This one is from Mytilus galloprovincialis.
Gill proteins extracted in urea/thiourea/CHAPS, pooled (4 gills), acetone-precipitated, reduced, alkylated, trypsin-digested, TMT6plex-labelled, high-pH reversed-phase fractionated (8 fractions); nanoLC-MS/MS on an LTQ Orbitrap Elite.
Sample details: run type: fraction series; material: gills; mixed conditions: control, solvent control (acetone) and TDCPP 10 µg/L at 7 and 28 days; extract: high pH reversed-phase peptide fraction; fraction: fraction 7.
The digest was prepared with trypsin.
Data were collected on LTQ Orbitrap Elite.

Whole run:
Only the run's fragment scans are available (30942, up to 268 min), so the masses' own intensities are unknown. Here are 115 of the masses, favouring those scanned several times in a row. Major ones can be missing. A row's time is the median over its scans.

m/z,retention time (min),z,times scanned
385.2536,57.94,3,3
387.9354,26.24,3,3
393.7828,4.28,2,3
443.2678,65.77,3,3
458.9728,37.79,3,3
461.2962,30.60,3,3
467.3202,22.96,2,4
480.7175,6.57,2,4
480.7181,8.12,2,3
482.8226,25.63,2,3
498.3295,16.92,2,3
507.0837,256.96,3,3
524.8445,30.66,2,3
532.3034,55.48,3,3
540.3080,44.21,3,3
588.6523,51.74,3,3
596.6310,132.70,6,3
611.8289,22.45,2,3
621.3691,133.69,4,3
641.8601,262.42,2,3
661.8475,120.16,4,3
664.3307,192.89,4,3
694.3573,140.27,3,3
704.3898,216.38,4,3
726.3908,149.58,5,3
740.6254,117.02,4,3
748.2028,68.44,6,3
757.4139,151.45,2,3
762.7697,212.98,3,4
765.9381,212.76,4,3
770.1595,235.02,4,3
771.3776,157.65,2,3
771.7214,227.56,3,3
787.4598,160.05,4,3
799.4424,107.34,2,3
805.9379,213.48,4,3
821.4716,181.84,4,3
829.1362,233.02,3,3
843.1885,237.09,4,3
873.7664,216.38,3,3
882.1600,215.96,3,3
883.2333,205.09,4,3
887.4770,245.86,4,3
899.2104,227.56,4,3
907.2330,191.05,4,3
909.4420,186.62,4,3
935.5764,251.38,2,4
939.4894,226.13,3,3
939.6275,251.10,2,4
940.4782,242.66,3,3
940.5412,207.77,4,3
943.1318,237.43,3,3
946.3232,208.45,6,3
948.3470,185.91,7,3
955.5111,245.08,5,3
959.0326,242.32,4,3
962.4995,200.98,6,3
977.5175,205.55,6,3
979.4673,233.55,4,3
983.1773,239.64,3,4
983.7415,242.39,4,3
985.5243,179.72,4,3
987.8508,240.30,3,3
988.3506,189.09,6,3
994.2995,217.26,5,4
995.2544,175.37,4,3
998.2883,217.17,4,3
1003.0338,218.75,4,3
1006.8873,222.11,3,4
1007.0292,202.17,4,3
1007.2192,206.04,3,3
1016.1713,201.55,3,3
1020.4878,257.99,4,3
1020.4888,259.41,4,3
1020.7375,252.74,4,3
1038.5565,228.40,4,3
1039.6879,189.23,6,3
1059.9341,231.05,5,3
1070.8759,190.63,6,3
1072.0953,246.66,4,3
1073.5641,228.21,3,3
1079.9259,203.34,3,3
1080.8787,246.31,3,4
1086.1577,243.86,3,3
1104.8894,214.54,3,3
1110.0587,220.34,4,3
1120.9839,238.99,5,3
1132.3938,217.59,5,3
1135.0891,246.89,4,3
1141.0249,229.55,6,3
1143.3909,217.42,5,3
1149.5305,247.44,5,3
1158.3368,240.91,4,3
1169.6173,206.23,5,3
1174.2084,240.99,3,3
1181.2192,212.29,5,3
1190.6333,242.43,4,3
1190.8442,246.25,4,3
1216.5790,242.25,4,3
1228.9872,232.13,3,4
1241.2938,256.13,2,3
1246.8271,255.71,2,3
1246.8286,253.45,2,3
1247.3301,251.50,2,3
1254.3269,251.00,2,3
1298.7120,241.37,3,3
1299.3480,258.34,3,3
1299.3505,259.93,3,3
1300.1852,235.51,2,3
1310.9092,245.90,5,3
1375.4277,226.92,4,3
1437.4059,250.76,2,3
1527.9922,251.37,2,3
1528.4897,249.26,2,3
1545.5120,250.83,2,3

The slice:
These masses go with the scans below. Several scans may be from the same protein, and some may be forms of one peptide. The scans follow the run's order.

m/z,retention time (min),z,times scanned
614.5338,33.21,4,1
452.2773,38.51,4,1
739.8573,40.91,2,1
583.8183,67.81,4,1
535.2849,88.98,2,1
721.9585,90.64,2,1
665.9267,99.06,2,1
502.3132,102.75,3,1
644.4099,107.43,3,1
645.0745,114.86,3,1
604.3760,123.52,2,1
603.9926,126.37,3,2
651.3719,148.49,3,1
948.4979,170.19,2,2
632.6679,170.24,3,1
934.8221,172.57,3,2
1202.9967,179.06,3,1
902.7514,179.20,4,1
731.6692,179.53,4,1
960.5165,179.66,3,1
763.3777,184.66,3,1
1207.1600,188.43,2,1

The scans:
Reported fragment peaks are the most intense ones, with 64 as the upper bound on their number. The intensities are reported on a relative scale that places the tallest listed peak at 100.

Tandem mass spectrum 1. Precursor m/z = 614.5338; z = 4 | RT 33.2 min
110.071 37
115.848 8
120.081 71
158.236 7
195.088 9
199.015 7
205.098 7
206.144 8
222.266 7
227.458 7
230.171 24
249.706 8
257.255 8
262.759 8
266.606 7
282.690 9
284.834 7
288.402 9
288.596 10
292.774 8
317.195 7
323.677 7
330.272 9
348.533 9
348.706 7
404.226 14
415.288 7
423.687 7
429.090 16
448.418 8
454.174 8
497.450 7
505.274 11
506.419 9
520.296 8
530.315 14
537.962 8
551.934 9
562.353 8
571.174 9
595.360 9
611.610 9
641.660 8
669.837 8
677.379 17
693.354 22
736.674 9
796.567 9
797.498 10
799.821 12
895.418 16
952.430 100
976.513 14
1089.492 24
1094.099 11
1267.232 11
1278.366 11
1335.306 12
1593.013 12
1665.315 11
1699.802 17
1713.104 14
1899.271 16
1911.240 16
Leading candidate: FGK[TMT6plex]DNTENAC[Carbamidomethyl]HGSDSTTSAAR
Confidence: near certain, 99%
From: Nucleoside-diphosphate kinase (MGAL_10B068071, A0A8B6C6M3)
Peak annotations: 110.071 is imm(H), 120.081 is imm(F), 205.098 is b2, 230.171 is whole tag, 317.195 is y3, 404.226 is y4, 505.274 is y5, 530.315 is internal GK[TMT6plex]D, 562.353 is b3, 677.379 is b4, 693.354 is y7, 895.418 is y9, 952.430 is y10, 1089.492 is y11

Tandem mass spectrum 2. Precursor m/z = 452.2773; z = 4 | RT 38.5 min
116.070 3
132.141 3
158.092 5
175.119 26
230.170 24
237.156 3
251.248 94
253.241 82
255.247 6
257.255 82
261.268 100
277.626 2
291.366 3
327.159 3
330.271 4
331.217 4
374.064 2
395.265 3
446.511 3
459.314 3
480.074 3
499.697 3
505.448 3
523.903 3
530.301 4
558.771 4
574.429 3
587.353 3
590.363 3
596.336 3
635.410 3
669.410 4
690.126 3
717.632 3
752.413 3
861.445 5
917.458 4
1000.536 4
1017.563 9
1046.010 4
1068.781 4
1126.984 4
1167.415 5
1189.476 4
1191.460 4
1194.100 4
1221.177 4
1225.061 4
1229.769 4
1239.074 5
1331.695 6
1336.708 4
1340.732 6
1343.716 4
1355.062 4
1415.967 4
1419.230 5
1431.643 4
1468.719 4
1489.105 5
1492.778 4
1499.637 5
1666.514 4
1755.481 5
Leading candidate: [TMT6plex]-TTK[TMT6plex]PC[Carbamidomethyl]K[TMT6plex]VER
Confidence: toss-up, 45%
Other contenders: anything else - toss-up, 55%
From: dihydropyrimidinase (MGAL_10B083983, A0A8B6H9E3), if the peptide is right
Peak annotations: 158.092 is y1-NH3, 175.119 is y1, 230.170 is whole tag, 331.217 is b1, 395.265 is b3++, 1000.536 is y6-NH3, 1017.563 is y6

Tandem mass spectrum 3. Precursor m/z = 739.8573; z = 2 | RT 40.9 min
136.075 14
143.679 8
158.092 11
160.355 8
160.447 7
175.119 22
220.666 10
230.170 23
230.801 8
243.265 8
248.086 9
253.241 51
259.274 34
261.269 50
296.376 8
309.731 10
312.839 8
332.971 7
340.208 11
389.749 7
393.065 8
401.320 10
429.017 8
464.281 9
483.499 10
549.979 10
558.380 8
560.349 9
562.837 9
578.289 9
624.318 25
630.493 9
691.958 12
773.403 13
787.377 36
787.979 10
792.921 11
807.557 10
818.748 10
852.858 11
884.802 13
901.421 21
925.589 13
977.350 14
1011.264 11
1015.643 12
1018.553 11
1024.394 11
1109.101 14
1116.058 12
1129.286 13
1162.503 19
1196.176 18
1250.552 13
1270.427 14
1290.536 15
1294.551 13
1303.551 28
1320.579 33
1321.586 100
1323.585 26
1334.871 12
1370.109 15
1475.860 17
Leading candidate: [TMT6plex]-SGSYYNTQSSR
Confidence: likely, 75%
Other contenders: anything else - long shot, 25%
From: Putative C1q domain containing protein MgC1q15 (MgC1q15, F0V452), if the peptide is right
Peak annotations: 136.075 is imm(Y), 158.092 is y1-NH3, 175.119 is y1, 230.170 is whole tag, 578.289 is y5, 624.318 is b4, 787.377 is b5, 901.421 is b6, 1162.503 is y10

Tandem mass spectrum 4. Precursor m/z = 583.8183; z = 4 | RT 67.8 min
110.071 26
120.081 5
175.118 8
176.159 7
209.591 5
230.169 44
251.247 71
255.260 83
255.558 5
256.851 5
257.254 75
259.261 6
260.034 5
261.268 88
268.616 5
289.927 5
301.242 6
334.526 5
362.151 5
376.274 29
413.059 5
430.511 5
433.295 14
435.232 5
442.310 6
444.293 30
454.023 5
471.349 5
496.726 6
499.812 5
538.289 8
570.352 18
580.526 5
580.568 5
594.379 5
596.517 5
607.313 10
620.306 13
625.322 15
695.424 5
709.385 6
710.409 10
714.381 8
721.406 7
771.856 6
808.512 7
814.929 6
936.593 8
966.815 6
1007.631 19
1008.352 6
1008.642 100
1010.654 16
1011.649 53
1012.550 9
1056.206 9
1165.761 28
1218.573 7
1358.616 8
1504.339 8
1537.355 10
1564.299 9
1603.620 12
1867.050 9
Leading candidate: [TMT6plex]-NHGSLVGDGIINNNQHGK[TMT6plex]
Confidence: very likely, 90%
From: Putative C1q domain containing protein MgC1q9 (MgC1q9, F0V446)
Peak annotations: 110.071 is imm(H), 230.169 is whole tag, 376.274 is y1, 433.295 is y2, 538.289 is b3, 570.352 is y3, 607.313 is b4-H2O, 625.322 is b4

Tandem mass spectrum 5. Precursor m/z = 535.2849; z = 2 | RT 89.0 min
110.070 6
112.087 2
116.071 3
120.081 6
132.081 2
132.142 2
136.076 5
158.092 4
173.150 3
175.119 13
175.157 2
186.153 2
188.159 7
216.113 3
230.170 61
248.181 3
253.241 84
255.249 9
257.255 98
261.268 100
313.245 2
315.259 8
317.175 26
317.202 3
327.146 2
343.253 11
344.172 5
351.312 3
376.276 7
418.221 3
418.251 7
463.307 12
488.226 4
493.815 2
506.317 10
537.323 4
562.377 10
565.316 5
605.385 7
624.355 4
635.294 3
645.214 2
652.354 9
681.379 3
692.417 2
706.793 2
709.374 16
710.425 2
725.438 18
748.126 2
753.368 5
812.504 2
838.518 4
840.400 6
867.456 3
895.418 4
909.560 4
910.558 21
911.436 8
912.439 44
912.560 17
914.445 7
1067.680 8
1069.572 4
Leading candidate: [TMT6plex]-STFSGWR
Confidence: very likely, 90%
From: Putative C1q domain containing protein MgC1q9 (MgC1q9, F0V446)
Peak annotations: 112.087 is imm(R-NH3), 120.081 is imm(F), 158.092 is y1-NH3, 175.119 is y1, 230.170 is whole tag, 317.202 is b1, 344.172 is y2-NH3, 418.221 is y3, 418.251 is b2, 488.226 is y4-NH3, 537.323 is a3, 565.316 is b3, 624.355 is a4, 635.294 is y5-NH3, 652.354 is b4, 681.379 is a5, 709.374 is b5, 753.368 is y6

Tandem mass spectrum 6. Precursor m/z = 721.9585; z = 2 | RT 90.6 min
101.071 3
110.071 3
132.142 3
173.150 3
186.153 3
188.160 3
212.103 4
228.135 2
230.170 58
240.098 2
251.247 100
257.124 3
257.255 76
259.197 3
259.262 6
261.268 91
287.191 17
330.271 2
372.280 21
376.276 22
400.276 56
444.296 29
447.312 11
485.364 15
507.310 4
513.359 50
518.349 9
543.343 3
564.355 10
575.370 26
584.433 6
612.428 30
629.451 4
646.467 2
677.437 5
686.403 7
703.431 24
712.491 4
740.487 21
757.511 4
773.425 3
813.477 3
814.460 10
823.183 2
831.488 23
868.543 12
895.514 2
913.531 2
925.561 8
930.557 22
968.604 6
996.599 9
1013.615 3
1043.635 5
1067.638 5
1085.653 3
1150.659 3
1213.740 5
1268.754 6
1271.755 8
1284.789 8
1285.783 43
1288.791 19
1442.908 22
Leading candidate: [TMT6plex]-GLIVQQGAAK[TMT6plex]
Confidence: near certain, 99%
From: Uncharacterized protein (MGAL_10B080761, A0A8B6DKH9)
Peak annotations: 101.071 is imm(Q), 228.135 is internal VQ, 230.170 is whole tag, 257.124 is internal QQ, 259.197 is a1, 287.191 is b1, 372.280 is a2, 376.276 is y1, 400.276 is b2, 447.312 is y2, 485.364 is a3, 513.359 is b3, 518.349 is y3, 575.370 is y4, 584.433 is a4, 612.428 is b4, 686.403 is y5-NH3, 703.431 is y5, 712.491 is a5, 740.487 is b5, 814.460 is y6-NH3, 831.488 is y6, 868.543 is b6, 913.531 is y7-NH3, 925.561 is b7, 930.557 is y7, 968.604 is a8, 996.599 is b8, 1043.635 is y8, 1067.638 is b9, 1442.908 is parent

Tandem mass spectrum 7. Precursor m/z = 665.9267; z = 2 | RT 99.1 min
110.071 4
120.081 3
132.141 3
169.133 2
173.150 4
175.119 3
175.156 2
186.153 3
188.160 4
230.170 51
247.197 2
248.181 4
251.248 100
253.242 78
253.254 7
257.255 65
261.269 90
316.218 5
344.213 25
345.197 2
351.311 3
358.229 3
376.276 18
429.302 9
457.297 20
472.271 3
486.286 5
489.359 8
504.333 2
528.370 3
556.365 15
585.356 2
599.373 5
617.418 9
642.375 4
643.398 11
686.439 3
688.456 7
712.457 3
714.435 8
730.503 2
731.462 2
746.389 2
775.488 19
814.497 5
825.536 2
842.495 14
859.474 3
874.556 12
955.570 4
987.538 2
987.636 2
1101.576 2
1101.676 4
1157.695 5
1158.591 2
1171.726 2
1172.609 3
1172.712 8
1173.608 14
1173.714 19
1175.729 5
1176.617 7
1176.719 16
Leading candidate: [TMT6plex]-NLVSAQIK[TMT6plex]
Confidence: near certain, 99%
From: FAD dependent oxidoreductase domain-containing protein (MGAL_10B088719, A0A8B6E619)
Peak annotations: 230.170 is whole tag, 316.218 is a1, 344.213 is b1, 376.276 is y1, 429.302 is a2, 457.297 is b2, 489.359 is y2, 528.370 is a3, 556.365 is b3, 617.418 is y3, 643.398 is b4, 686.439 is a5, 688.456 is y4, 714.435 is b5, 775.488 is y5, 814.497 is a6, 842.495 is b6, 874.556 is y6, 955.570 is b7, 987.636 is y7

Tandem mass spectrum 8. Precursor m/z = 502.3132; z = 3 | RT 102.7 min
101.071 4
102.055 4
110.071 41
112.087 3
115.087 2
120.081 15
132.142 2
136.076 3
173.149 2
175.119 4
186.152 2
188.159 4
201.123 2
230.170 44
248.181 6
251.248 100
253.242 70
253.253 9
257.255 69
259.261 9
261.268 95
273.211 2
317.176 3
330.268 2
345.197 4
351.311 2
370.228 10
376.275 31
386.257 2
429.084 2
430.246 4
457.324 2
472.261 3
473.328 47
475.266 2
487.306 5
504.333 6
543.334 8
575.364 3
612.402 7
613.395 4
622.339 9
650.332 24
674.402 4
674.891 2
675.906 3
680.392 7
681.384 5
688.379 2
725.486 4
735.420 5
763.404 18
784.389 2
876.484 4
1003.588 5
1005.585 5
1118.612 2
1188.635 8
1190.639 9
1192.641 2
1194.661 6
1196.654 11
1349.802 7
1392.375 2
Leading candidate: [TMT6plex]-DGTFLIRPK[TMT6plex]
Confidence: near certain, 99%
From: Phosphoinositide-3-kinase, regulatory subunit (MGAL_10B072338, A0A8B6DN75)
Peak annotations: 112.087 is imm(R-NH3), 120.081 is imm(F), 230.170 is whole tag, 345.197 is b1, 376.275 is y1, 473.328 is y2, 475.266 is a3, 612.402 is y3-NH3, 622.339 is a4, 650.332 is b4, 725.486 is y4-NH3

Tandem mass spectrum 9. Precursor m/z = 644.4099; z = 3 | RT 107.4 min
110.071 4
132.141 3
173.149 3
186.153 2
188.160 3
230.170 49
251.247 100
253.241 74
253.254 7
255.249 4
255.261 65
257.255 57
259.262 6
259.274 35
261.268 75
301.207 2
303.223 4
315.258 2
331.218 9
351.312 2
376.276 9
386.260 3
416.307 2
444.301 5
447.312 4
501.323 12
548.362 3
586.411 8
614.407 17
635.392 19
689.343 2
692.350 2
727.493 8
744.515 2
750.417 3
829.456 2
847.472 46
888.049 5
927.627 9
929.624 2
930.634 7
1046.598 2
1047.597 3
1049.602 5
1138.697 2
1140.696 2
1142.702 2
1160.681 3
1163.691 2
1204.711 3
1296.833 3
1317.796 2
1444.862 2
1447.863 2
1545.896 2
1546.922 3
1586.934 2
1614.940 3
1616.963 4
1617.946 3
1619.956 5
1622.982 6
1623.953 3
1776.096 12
Leading candidate: [TMT6plex]-TLGIIK[TMT6plex]PDSTAK[TMT6plex]
Confidence: near certain, 99%
From: Nucleoside-diphosphate kinase (MGAL_10B068071, A0A8B6C6M3)
Peak annotations: 230.170 is whole tag, 303.223 is a1, 331.218 is b1, 376.276 is y1, 416.307 is a2, 444.301 is b2, 447.312 is y2, 501.323 is b3, 548.362 is y3, 586.411 is a4, 614.407 is b4, 635.392 is y4, 727.493 is b5, 750.417 is y5, 829.456 is y6-H2O, 847.472 is y6, 1296.833 is b8

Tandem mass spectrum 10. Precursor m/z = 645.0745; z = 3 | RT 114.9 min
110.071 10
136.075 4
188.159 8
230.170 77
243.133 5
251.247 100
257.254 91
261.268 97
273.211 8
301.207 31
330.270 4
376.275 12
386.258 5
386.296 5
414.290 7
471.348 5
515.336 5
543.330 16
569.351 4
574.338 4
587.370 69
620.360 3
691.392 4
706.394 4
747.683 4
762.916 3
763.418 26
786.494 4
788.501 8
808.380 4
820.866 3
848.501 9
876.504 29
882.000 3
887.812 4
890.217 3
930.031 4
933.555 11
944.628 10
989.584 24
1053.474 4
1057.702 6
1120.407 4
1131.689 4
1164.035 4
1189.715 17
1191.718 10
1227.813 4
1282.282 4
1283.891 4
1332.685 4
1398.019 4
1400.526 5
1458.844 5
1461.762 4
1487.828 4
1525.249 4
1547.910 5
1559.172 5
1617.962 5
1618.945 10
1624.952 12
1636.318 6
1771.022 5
Leading candidate: [TMT6plex]-AIEYGIIK[TMT6plex]PNK[TMT6plex]
Confidence: near certain, 99%
From: Uncharacterized protein (MGAL_10B080761, A0A8B6DKH9)
Peak annotations: 136.075 is imm(Y), 230.170 is whole tag, 273.211 is a1, 301.207 is b1, 376.275 is y1, 386.296 is a2, 414.290 is b2, 515.336 is a3, 543.330 is b3, 587.370 is y3, 706.394 is b4, 763.418 is b5, 848.501 is a6, 876.504 is b6, 944.628 is y4, 989.584 is b7, 1057.702 is y5, 1227.813 is y7

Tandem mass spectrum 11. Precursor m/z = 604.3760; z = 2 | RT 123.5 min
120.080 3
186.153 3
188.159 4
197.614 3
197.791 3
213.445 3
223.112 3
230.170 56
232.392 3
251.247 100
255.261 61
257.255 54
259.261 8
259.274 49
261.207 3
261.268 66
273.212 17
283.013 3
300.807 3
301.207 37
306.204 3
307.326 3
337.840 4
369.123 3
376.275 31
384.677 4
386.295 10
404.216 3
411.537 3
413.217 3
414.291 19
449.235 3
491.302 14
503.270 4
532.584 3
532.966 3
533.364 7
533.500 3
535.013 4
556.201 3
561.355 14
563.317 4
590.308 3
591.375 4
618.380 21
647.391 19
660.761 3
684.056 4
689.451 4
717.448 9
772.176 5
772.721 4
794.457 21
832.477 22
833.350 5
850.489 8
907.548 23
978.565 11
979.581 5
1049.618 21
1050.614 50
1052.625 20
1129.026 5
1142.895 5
Leading candidate: [TMT6plex]-ALFGVDK[TMT6plex]
Confidence: near certain, 99%
From: Nucleoside-diphosphate kinase (MGAL_10B068071, A0A8B6C6M3)
Peak annotations: 120.080 is imm(F), 230.170 is whole tag, 273.212 is a1, 301.207 is b1, 376.275 is y1, 386.295 is a2, 414.291 is b2, 491.302 is y2, 533.364 is a3, 561.355 is b3, 618.380 is b4, 647.391 is y4, 689.451 is a5, 717.448 is b5, 794.457 is y5, 832.477 is b6, 907.548 is y6

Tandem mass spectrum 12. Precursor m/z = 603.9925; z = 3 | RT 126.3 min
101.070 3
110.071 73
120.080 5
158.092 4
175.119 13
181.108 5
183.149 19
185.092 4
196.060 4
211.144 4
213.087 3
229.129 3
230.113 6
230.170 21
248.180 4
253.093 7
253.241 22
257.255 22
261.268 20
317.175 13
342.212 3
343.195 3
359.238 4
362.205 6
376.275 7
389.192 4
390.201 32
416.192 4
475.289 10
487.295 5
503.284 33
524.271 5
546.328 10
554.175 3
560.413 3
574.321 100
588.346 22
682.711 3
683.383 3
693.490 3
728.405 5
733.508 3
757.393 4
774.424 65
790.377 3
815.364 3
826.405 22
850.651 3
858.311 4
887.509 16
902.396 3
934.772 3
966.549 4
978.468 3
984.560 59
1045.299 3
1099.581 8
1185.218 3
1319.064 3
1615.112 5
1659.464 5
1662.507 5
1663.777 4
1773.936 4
Leading candidate: [TMT6plex]-C[Carbamidomethyl]LAHDPIWTQLAR
Confidence: near certain, 99%
From: FAD dependent oxidoreductase domain-containing protein (MGAL_10B088719, A0A8B6E619)
Peak annotations: 101.070 is imm(Q), 110.071 is imm(H), 158.092 is y1-NH3, 175.119 is y1, 183.149 is internal PI-CO, 185.092 is internal DP-CO, 211.144 is internal PI, 213.087 is internal DP, 229.129 is y2-NH3, 230.113 is internal TQ, 230.170 is whole tag, 253.093 is internal HD, 342.212 is y3-NH3, 343.195 is internal TQL, 359.238 is y3, 362.205 is a1, 390.201 is b1, 416.192 is internal WTQ, 475.289 is a2, 487.295 is y4, 503.284 is b2, 546.328 is a3, 574.321 is b3, 588.346 is y5, 757.393 is y6-NH3, 774.424 is y6, 826.405 is b5, 887.509 is y7, 966.549 is y8-H2O, 984.560 is y8, 1099.581 is y9

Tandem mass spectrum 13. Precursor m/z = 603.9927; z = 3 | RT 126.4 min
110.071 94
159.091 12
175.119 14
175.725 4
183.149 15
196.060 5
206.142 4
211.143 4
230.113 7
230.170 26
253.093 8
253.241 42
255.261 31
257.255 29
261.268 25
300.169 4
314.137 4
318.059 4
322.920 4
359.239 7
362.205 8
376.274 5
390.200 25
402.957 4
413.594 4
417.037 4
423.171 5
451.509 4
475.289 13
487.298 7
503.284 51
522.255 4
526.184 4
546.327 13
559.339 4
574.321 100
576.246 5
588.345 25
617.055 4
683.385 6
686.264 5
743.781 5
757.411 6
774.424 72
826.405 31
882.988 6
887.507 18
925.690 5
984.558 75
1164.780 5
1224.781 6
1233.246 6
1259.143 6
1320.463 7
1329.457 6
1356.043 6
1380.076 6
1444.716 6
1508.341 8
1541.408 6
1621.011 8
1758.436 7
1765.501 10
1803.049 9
The same precursor as scan 12 and at about the same time. The peaks in common include scan 12's b5, y1, y3, y4, y5, y6, y7 and y8.
Leading candidate: [TMT6plex]-C[Carbamidomethyl]LAHDPIWTQLAR
Confidence: near certain, 99%
From: FAD dependent oxidoreductase domain-containing protein (MGAL_10B088719, A0A8B6E619)
Peak annotations: 110.071 is imm(H), 159.091 is imm(W), 175.119 is y1, 183.149 is internal PI-CO, 211.143 is internal PI, 230.113 is internal TQ, 230.170 is whole tag, 253.093 is internal HD, 300.169 is internal IW, 359.239 is y3, 362.205 is a1, 390.200 is b1, 475.289 is a2, 487.298 is y4, 503.284 is b2, 546.327 is a3, 574.321 is b3, 588.345 is y5, 774.424 is y6, 826.405 is b5, 887.507 is y7, 984.558 is y8

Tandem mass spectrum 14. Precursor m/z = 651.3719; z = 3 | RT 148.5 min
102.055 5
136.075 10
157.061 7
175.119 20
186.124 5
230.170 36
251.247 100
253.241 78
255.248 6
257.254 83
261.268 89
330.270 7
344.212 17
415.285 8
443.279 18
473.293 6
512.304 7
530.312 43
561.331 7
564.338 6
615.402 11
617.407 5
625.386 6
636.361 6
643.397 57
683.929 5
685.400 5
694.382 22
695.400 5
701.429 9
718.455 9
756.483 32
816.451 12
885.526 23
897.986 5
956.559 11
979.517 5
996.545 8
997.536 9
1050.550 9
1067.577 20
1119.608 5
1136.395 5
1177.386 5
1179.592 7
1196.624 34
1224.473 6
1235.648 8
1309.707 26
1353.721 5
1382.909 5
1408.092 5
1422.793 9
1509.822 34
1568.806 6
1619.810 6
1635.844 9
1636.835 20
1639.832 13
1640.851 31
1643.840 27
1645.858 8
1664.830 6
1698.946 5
Leading candidate: [TMT6plex]-NVSLLEAYDK[TMT6plex]WR
Confidence: near certain, 99%
From: dihydropyrimidinase (MGAL_10B083983, A0A8B6H9E3)
Peak annotations: 102.055 is imm(E), 136.075 is imm(Y), 175.119 is y1, 230.170 is whole tag, 344.212 is b1, 415.285 is a2, 443.279 is b2, 512.304 is b3-H2O, 530.312 is b3, 615.402 is a4, 625.386 is b4-H2O, 643.397 is b4, 701.429 is y3-NH3, 718.455 is y3, 756.483 is b5, 816.451 is y4-NH3, 885.526 is b6, 956.559 is b7, 979.517 is y5-NH3, 996.545 is y5, 1050.550 is y6-NH3, 1067.577 is y6, 1179.592 is y7-NH3, 1196.624 is y7, 1309.707 is y8, 1422.793 is y9, 1509.822 is y10

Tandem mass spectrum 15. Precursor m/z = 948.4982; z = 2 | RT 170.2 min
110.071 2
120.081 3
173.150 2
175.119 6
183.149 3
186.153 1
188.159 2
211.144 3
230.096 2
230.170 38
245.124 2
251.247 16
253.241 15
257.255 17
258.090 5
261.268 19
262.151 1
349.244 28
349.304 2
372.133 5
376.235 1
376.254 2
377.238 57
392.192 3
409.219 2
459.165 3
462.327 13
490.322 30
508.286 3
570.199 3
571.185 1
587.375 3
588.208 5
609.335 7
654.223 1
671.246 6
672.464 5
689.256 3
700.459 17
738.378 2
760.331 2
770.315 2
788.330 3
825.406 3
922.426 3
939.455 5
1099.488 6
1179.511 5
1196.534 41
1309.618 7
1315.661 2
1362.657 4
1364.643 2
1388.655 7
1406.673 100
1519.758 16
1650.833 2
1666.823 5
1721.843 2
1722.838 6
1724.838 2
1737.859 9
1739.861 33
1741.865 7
Leading candidate: [TMT6plex]-FIPLPC[Carbamidomethyl]NSETVFSR
Confidence: near certain, 99%
From: dihydropyrimidinase (MGAL_10B083983, A0A8B6H9E3)
Peak annotations: 120.081 is imm(F), 175.119 is y1, 183.149 is internal IP-CO, 211.144 is internal IP, 230.096 is internal PC[Carbamidomethyl]-CO, 230.170 is whole tag, 245.124 is y2-NH3, 258.090 is internal PC[Carbamidomethyl], 262.151 is y2, 349.244 is a1, 372.133 is internal PC[Carbamidomethyl]N, 377.238 is b1, 392.192 is y3-NH3, 409.219 is y3, 459.165 is internal PC[Carbamidomethyl]NS, 462.327 is a2, 490.322 is b2, 508.286 is y4, 587.375 is b3, 588.208 is internal PC[Carbamidomethyl]NSE, 609.335 is y5, 672.464 is a4, 689.256 is internal PC[Carbamidomethyl]NSET, 700.459 is b4, 738.378 is y6, 825.406 is y7, 922.426 is y8-NH3, 939.455 is y8, 1099.488 is y9, 1179.511 is y10-NH3, 1196.534 is y10, 1309.618 is y11, 1388.655 is y12-H2O, 1406.673 is y12, 1519.758 is y13

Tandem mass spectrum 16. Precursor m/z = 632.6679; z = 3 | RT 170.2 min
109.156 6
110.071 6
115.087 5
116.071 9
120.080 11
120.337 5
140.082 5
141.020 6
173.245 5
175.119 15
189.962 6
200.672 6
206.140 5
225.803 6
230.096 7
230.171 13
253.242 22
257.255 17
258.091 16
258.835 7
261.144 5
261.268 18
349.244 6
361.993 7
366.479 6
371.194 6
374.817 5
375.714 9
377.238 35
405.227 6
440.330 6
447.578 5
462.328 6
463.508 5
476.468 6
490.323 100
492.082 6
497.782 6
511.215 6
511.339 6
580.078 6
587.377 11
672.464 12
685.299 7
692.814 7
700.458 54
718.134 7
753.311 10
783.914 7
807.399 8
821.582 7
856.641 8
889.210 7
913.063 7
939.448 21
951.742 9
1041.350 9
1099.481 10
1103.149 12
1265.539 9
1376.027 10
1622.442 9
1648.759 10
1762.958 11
The same neutral mass as scan 15, in a different charge state and at about the same time. The peaks in common include scan 15's b1, b2, b3, b4, y1, y8 and y9.
Leading candidate: [TMT6plex]-FIPLPC[Carbamidomethyl]NSETVFSR
Confidence: near certain, 99%
From: dihydropyrimidinase (MGAL_10B083983, A0A8B6H9E3)
Peak annotations: 120.080 is imm(F), 175.119 is y1, 230.171 is whole tag, 349.244 is a1, 377.238 is b1, 462.328 is a2, 490.323 is b2, 587.377 is b3, 672.464 is a4, 700.458 is b4, 807.399 is y7-H2O, 939.448 is y8, 1099.481 is y9

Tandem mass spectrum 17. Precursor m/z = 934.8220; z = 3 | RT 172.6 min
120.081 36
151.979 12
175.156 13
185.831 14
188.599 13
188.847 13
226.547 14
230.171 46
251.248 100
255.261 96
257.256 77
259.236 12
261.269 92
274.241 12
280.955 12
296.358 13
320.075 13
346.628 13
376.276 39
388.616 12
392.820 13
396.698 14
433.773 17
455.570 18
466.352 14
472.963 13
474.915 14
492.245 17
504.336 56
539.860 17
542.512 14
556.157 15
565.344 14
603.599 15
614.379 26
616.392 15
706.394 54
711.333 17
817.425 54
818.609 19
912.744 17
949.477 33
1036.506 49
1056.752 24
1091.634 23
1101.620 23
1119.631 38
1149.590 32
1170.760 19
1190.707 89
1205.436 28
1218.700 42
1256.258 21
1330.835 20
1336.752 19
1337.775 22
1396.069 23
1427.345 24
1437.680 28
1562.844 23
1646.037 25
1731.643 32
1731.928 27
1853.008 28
Leading candidate: [TMT6plex]-RLDSLGFTVFAGC[Carbamidomethyl]LSDQSDGAK[TMT6plex]
Confidence: very likely, 90%
From: 3-hydroxybutyrate dehydrogenase (MGAL_10B064348, A0A8B6HRV9)
Peak annotations: 120.081 is imm(F), 230.171 is whole tag, 376.276 is y1, 504.336 is y3, 614.379 is b3, 706.394 is y5, 817.425 is y6-NH3, 949.477 is y7, 1036.506 is y8, 1091.634 is a8, 1101.620 is b8-H2O, 1119.631 is b8, 1149.590 is y9, 1190.707 is a9, 1218.700 is b9, 1437.680 is y12

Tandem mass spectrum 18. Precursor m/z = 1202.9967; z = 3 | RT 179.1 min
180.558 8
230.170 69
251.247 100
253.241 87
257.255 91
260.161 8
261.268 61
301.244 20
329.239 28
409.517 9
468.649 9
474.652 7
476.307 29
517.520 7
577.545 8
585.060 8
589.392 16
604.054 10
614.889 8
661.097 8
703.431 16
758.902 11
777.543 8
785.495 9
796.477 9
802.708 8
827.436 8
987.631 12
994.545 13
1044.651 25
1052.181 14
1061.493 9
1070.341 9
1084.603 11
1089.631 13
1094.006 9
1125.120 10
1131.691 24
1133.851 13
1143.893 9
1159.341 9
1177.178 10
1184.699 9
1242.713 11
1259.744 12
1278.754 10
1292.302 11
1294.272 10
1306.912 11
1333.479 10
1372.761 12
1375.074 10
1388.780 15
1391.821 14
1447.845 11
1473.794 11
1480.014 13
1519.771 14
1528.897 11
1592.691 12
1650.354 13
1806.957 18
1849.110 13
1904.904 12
Leading candidate: [TMT6plex]-VFINGK[TMT6plex]C[Carbamidomethyl]IGGGDETQALEQSGK[TMT6plex]LSGLLQ
Confidence: very likely, 90%
From: Glutaredoxin 3 (MGAL_10B007503, A0A8B6F9G8)
Peak annotations: 230.170 is whole tag, 260.161 is y2, 301.244 is a1, 329.239 is b1, 476.307 is b2, 589.392 is b3, 703.431 is b4, 987.631 is y7, 1044.651 is y8, 1131.691 is y9, 1242.713 is y10-NH3, 1259.744 is y10, 1388.780 is y11, 1447.845 is b9

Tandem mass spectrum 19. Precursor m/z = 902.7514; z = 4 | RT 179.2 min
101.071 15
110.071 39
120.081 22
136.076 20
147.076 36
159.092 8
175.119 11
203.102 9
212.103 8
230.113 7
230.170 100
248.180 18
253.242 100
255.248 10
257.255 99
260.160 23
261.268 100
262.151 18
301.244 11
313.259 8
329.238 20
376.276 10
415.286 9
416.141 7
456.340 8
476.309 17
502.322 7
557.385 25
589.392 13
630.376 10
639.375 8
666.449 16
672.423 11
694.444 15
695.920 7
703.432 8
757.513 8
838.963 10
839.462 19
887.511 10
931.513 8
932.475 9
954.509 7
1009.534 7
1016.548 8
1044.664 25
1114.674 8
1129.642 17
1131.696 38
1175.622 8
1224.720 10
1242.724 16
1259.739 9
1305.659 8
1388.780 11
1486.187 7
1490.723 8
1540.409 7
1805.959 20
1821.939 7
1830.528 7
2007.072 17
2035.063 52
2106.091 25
Leading candidate: [TMT6plex]-VFINGK[TMT6plex]C[Carbamidomethyl]IGGGDETQALEQSGK[TMT6plex]LSGLLQ isolated at M+1
Confidence: near certain, 99%
From: Glutaredoxin 3 (MGAL_10B007503, A0A8B6F9G8)
Peak annotations: 101.071 is imm(Q), 120.081 is imm(F), 147.076 is y1, 230.170 is whole tag, 260.160 is y2, 301.244 is a1, 329.238 is b1, 476.309 is b2, 589.392 is b3, 630.376 is y6, 639.375 is b7++, 695.920 is b8++, 703.432 is b4, 838.963 is b12++, 839.462 is b12++ M+1, 1009.534 is b15-NH3++, 1044.664 is y8, 1114.674 is y9-NH3, 1131.696 is y9, 1242.724 is y10-NH3, 1259.739 is y10, 1388.780 is y11, 1805.959 is b13, 2007.072 is a15, 2035.063 is b15, 2106.091 is b16

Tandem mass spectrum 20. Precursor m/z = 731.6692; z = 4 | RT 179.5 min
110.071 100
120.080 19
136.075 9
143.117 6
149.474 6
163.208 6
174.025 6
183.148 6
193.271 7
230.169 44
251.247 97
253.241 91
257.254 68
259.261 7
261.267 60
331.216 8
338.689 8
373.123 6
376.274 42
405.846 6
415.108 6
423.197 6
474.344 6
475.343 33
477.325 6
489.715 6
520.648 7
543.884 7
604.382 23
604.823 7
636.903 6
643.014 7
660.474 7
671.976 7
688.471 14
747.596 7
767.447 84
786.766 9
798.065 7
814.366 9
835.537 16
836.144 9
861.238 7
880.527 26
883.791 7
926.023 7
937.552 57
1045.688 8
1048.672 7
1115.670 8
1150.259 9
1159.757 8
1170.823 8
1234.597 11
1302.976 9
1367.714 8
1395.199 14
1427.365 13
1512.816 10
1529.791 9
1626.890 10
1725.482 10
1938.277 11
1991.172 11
Leading candidate: [TMT6plex]-TK[TMT6plex]FPLLNFSDIDHGLYEVK[TMT6plex]
Confidence: near certain, 99%
From: FAD dependent oxidoreductase domain-containing protein (MGAL_10B088719, A0A8B6E619)
Peak annotations: 110.071 is imm(H), 120.080 is imm(F), 136.075 is imm(Y), 230.169 is whole tag, 331.216 is b1, 376.274 is y1, 423.197 is internal IDHG, 475.343 is y2, 604.382 is y3, 636.903 is b7++, 660.474 is a2, 688.471 is b2, 767.447 is y4, 835.537 is b3, 880.527 is y5, 937.552 is y6, 1045.688 is b5

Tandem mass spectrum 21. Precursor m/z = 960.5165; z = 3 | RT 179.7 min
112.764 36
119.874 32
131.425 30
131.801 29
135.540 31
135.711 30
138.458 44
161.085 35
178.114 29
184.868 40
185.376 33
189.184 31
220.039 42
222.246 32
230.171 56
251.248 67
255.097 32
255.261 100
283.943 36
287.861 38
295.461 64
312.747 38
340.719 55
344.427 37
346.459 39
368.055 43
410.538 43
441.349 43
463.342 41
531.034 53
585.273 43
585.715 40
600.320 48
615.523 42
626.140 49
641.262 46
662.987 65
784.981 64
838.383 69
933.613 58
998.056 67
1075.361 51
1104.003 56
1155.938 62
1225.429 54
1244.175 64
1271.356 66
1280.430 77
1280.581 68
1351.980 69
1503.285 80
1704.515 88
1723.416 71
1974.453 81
Leading candidate: no confident match

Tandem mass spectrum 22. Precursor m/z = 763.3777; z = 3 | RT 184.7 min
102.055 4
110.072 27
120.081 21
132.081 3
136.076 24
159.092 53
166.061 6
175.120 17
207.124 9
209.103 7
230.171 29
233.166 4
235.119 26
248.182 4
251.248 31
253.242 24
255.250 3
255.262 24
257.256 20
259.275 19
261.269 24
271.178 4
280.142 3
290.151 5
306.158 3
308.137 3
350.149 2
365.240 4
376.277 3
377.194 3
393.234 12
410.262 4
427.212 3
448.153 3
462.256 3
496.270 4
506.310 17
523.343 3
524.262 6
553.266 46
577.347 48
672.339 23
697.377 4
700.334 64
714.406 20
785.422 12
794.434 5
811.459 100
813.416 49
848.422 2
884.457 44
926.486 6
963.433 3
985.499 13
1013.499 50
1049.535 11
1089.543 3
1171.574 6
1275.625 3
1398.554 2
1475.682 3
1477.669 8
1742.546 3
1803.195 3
Leading candidate: [TMT6plex]-YC[Carbamidomethyl]FIAEWYDPHAAFIR
Confidence: near certain, 99%
From: Nucleoside-diphosphate kinase (MGAL_10B068071, A0A8B6C6M3)
Peak annotations: 102.055 is imm(E), 110.072 is imm(H), 120.081 is imm(F), 136.076 is imm(Y), 159.092 is imm(W), 175.120 is y1, 207.124 is internal PH-CO, 209.103 is internal HA, 230.171 is whole tag, 235.119 is internal PH, 271.178 is y2-NH3, 280.142 is internal HAA, 290.151 is internal AAF, 306.158 is internal PHA, 350.149 is internal WY, 365.240 is a1, 377.194 is internal PHAA, 393.234 is b1, 427.212 is internal HAAF, 506.310 is y4, 524.262 is internal PHAAF, 553.266 is b2, 577.347 is y5, 672.339 is a3, 697.377 is y6-NH3, 700.334 is b3, 714.406 is y6, 785.422 is a4, 794.434 is y7-NH3, 811.459 is y7, 813.416 is b4, 884.457 is b5, 926.486 is y8, 985.499 is a6, 1013.499 is b6, 1089.543 is y9, 1275.625 is y10, 1477.669 is b9

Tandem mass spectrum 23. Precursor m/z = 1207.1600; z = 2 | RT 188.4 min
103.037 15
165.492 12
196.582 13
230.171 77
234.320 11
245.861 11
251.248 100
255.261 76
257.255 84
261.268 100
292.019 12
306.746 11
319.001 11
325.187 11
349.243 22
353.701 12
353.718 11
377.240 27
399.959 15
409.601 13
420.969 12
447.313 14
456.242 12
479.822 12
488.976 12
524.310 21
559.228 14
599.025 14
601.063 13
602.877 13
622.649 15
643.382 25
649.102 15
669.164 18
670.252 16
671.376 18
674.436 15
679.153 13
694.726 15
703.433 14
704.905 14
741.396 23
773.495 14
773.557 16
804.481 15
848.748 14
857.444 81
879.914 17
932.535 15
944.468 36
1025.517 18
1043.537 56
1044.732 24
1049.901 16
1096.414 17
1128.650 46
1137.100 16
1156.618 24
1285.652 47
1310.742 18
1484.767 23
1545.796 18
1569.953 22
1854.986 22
Leading candidate: [TMT6plex]-FFFADSVIEPVQTGQAAK[TMT6plex]
Confidence: near certain, 99%
From: Nucleoside diphosphate kinase homolog 5 (MGAL_10B026190, A0A8B6DBB7)
Peak annotations: 230.171 is whole tag, 325.187 is internal PVQ, 349.243 is a1, 377.240 is b1, 447.313 is y2, 524.310 is b2, 643.382 is a3, 671.376 is b3, 703.433 is y5, 804.481 is y6, 857.444 is b5, 932.535 is y7, 944.468 is b6, 1025.517 is b7-H2O, 1043.537 is b7, 1128.650 is y9, 1156.618 is b8, 1285.652 is b9

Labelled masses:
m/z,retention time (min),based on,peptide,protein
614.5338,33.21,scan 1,FGK[TMT6plex]DNTENAC[Carbamidomethyl]HGSDSTTSAAR,Nucleoside-diphosphate kinase (A0A8B6C6M3)
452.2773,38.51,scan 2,[TMT6plex]-TTK[TMT6plex]PC[Carbamidomethyl]K[TMT6plex]VER (only a guess),"dihydropyrimidinase (A0A8B6H9E3), if the peptide is right"
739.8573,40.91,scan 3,[TMT6plex]-SGSYYNTQSSR (uncertain),"MgC1q15, if the peptide is right"
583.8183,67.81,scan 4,[TMT6plex]-NHGSLVGDGIINNNQHGK[TMT6plex],MgC1q9
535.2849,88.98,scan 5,[TMT6plex]-STFSGWR,MgC1q9
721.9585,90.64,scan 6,[TMT6plex]-GLIVQQGAAK[TMT6plex],Uncharacterized protein (A0A8B6DKH9)
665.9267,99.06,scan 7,[TMT6plex]-NLVSAQIK[TMT6plex],FAD dependent oxidoreductase domain-containing protein (A0A8B6E619)
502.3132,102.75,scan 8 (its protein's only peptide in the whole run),[TMT6plex]-DGTFLIRPK[TMT6plex],"Phosphoinositide-3-kinase, regulatory subunit (A0A8B6DN75) (rests on one peptide)"
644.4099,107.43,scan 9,[TMT6plex]-TLGIIK[TMT6plex]PDSTAK[TMT6plex],Nucleoside-diphosphate kinase (A0A8B6C6M3)
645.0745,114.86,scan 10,[TMT6plex]-AIEYGIIK[TMT6plex]PNK[TMT6plex],Uncharacterized protein (A0A8B6DKH9)
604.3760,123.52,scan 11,[TMT6plex]-ALFGVDK[TMT6plex],Nucleoside-diphosphate kinase (A0A8B6C6M3)
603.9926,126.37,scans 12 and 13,[TMT6plex]-C[Carbamidomethyl]LAHDPIWTQLAR,FAD dependent oxidoreductase domain-containing protein (A0A8B6E619)
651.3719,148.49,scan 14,[TMT6plex]-NVSLLEAYDK[TMT6plex]WR,dihydropyrimidinase (A0A8B6H9E3)
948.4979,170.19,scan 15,[TMT6plex]-FIPLPC[Carbamidomethyl]NSETVFSR,dihydropyrimidinase (A0A8B6H9E3)
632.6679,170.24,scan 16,[TMT6plex]-FIPLPC[Carbamidomethyl]NSETVFSR,dihydropyrimidinase (A0A8B6H9E3)
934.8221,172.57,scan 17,[TMT6plex]-RLDSLGFTVFAGC[Carbamidomethyl]LSDQSDGAK[TMT6plex],3-hydroxybutyrate dehydrogenase (A0A8B6HRV9)
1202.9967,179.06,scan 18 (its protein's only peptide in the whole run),[TMT6plex]-VFINGK[TMT6plex]C[Carbamidomethyl]IGGGDETQALEQSGK[TMT6plex]LSGLLQ,Glutaredoxin 3 (A0A8B6F9G8) (rests on one peptide)
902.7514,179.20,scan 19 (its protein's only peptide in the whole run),[TMT6plex]-VFINGK[TMT6plex]C[Carbamidomethyl]IGGGDETQALEQSGK[TMT6plex]LSGLLQ isolated at M+1,Glutaredoxin 3 (A0A8B6F9G8) (rests on one peptide)
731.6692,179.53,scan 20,[TMT6plex]-TK[TMT6plex]FPLLNFSDIDHGLYEVK[TMT6plex],FAD dependent oxidoreductase domain-containing protein (A0A8B6E619)
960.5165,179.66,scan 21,unknown,-
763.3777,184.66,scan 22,[TMT6plex]-YC[Carbamidomethyl]FIAEWYDPHAAFIR,Nucleoside-diphosphate kinase (A0A8B6C6M3)
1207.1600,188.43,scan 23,[TMT6plex]-FFFADSVIEPVQTGQAAK[TMT6plex],Nucleoside diphosphate kinase homolog 5 (A0A8B6DBB7)

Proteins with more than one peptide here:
- Scans 1, 9, 11 and 22: 4 peptides of Nucleoside-diphosphate kinase (MGAL_10B068071, A0A8B6C6M3). These scans cover residues 7-22, 95-106, 197-217 and 343-349 of its 378 residues.
- Scans 4 and 5: 2 peptides of Putative C1q domain containing protein MgC1q9 (MgC1q9, F0V446). These scans cover residues 145-169 of its 171 residues.
- Scans 6 and 10: 2 peptides of Uncharacterized protein (MGAL_10B080761, A0A8B6DKH9). These scans cover residues 52-61 and 303-313 of its 313 residues.
- Scans 7, 12, 13 and 20: 3 peptides of FAD dependent oxidoreductase domain-containing protein (MGAL_10B088719, A0A8B6E619). These scans cover residues 450-462, 520-538 and 546-553 of its 1398 residues.
- Scans 14, 15 and 16: 2 peptides of dihydropyrimidinase (MGAL_10B083983, A0A8B6H9E3). These scans cover residues 157-168 and 512-525 of its 622 residues. Scan 2 may belong here too.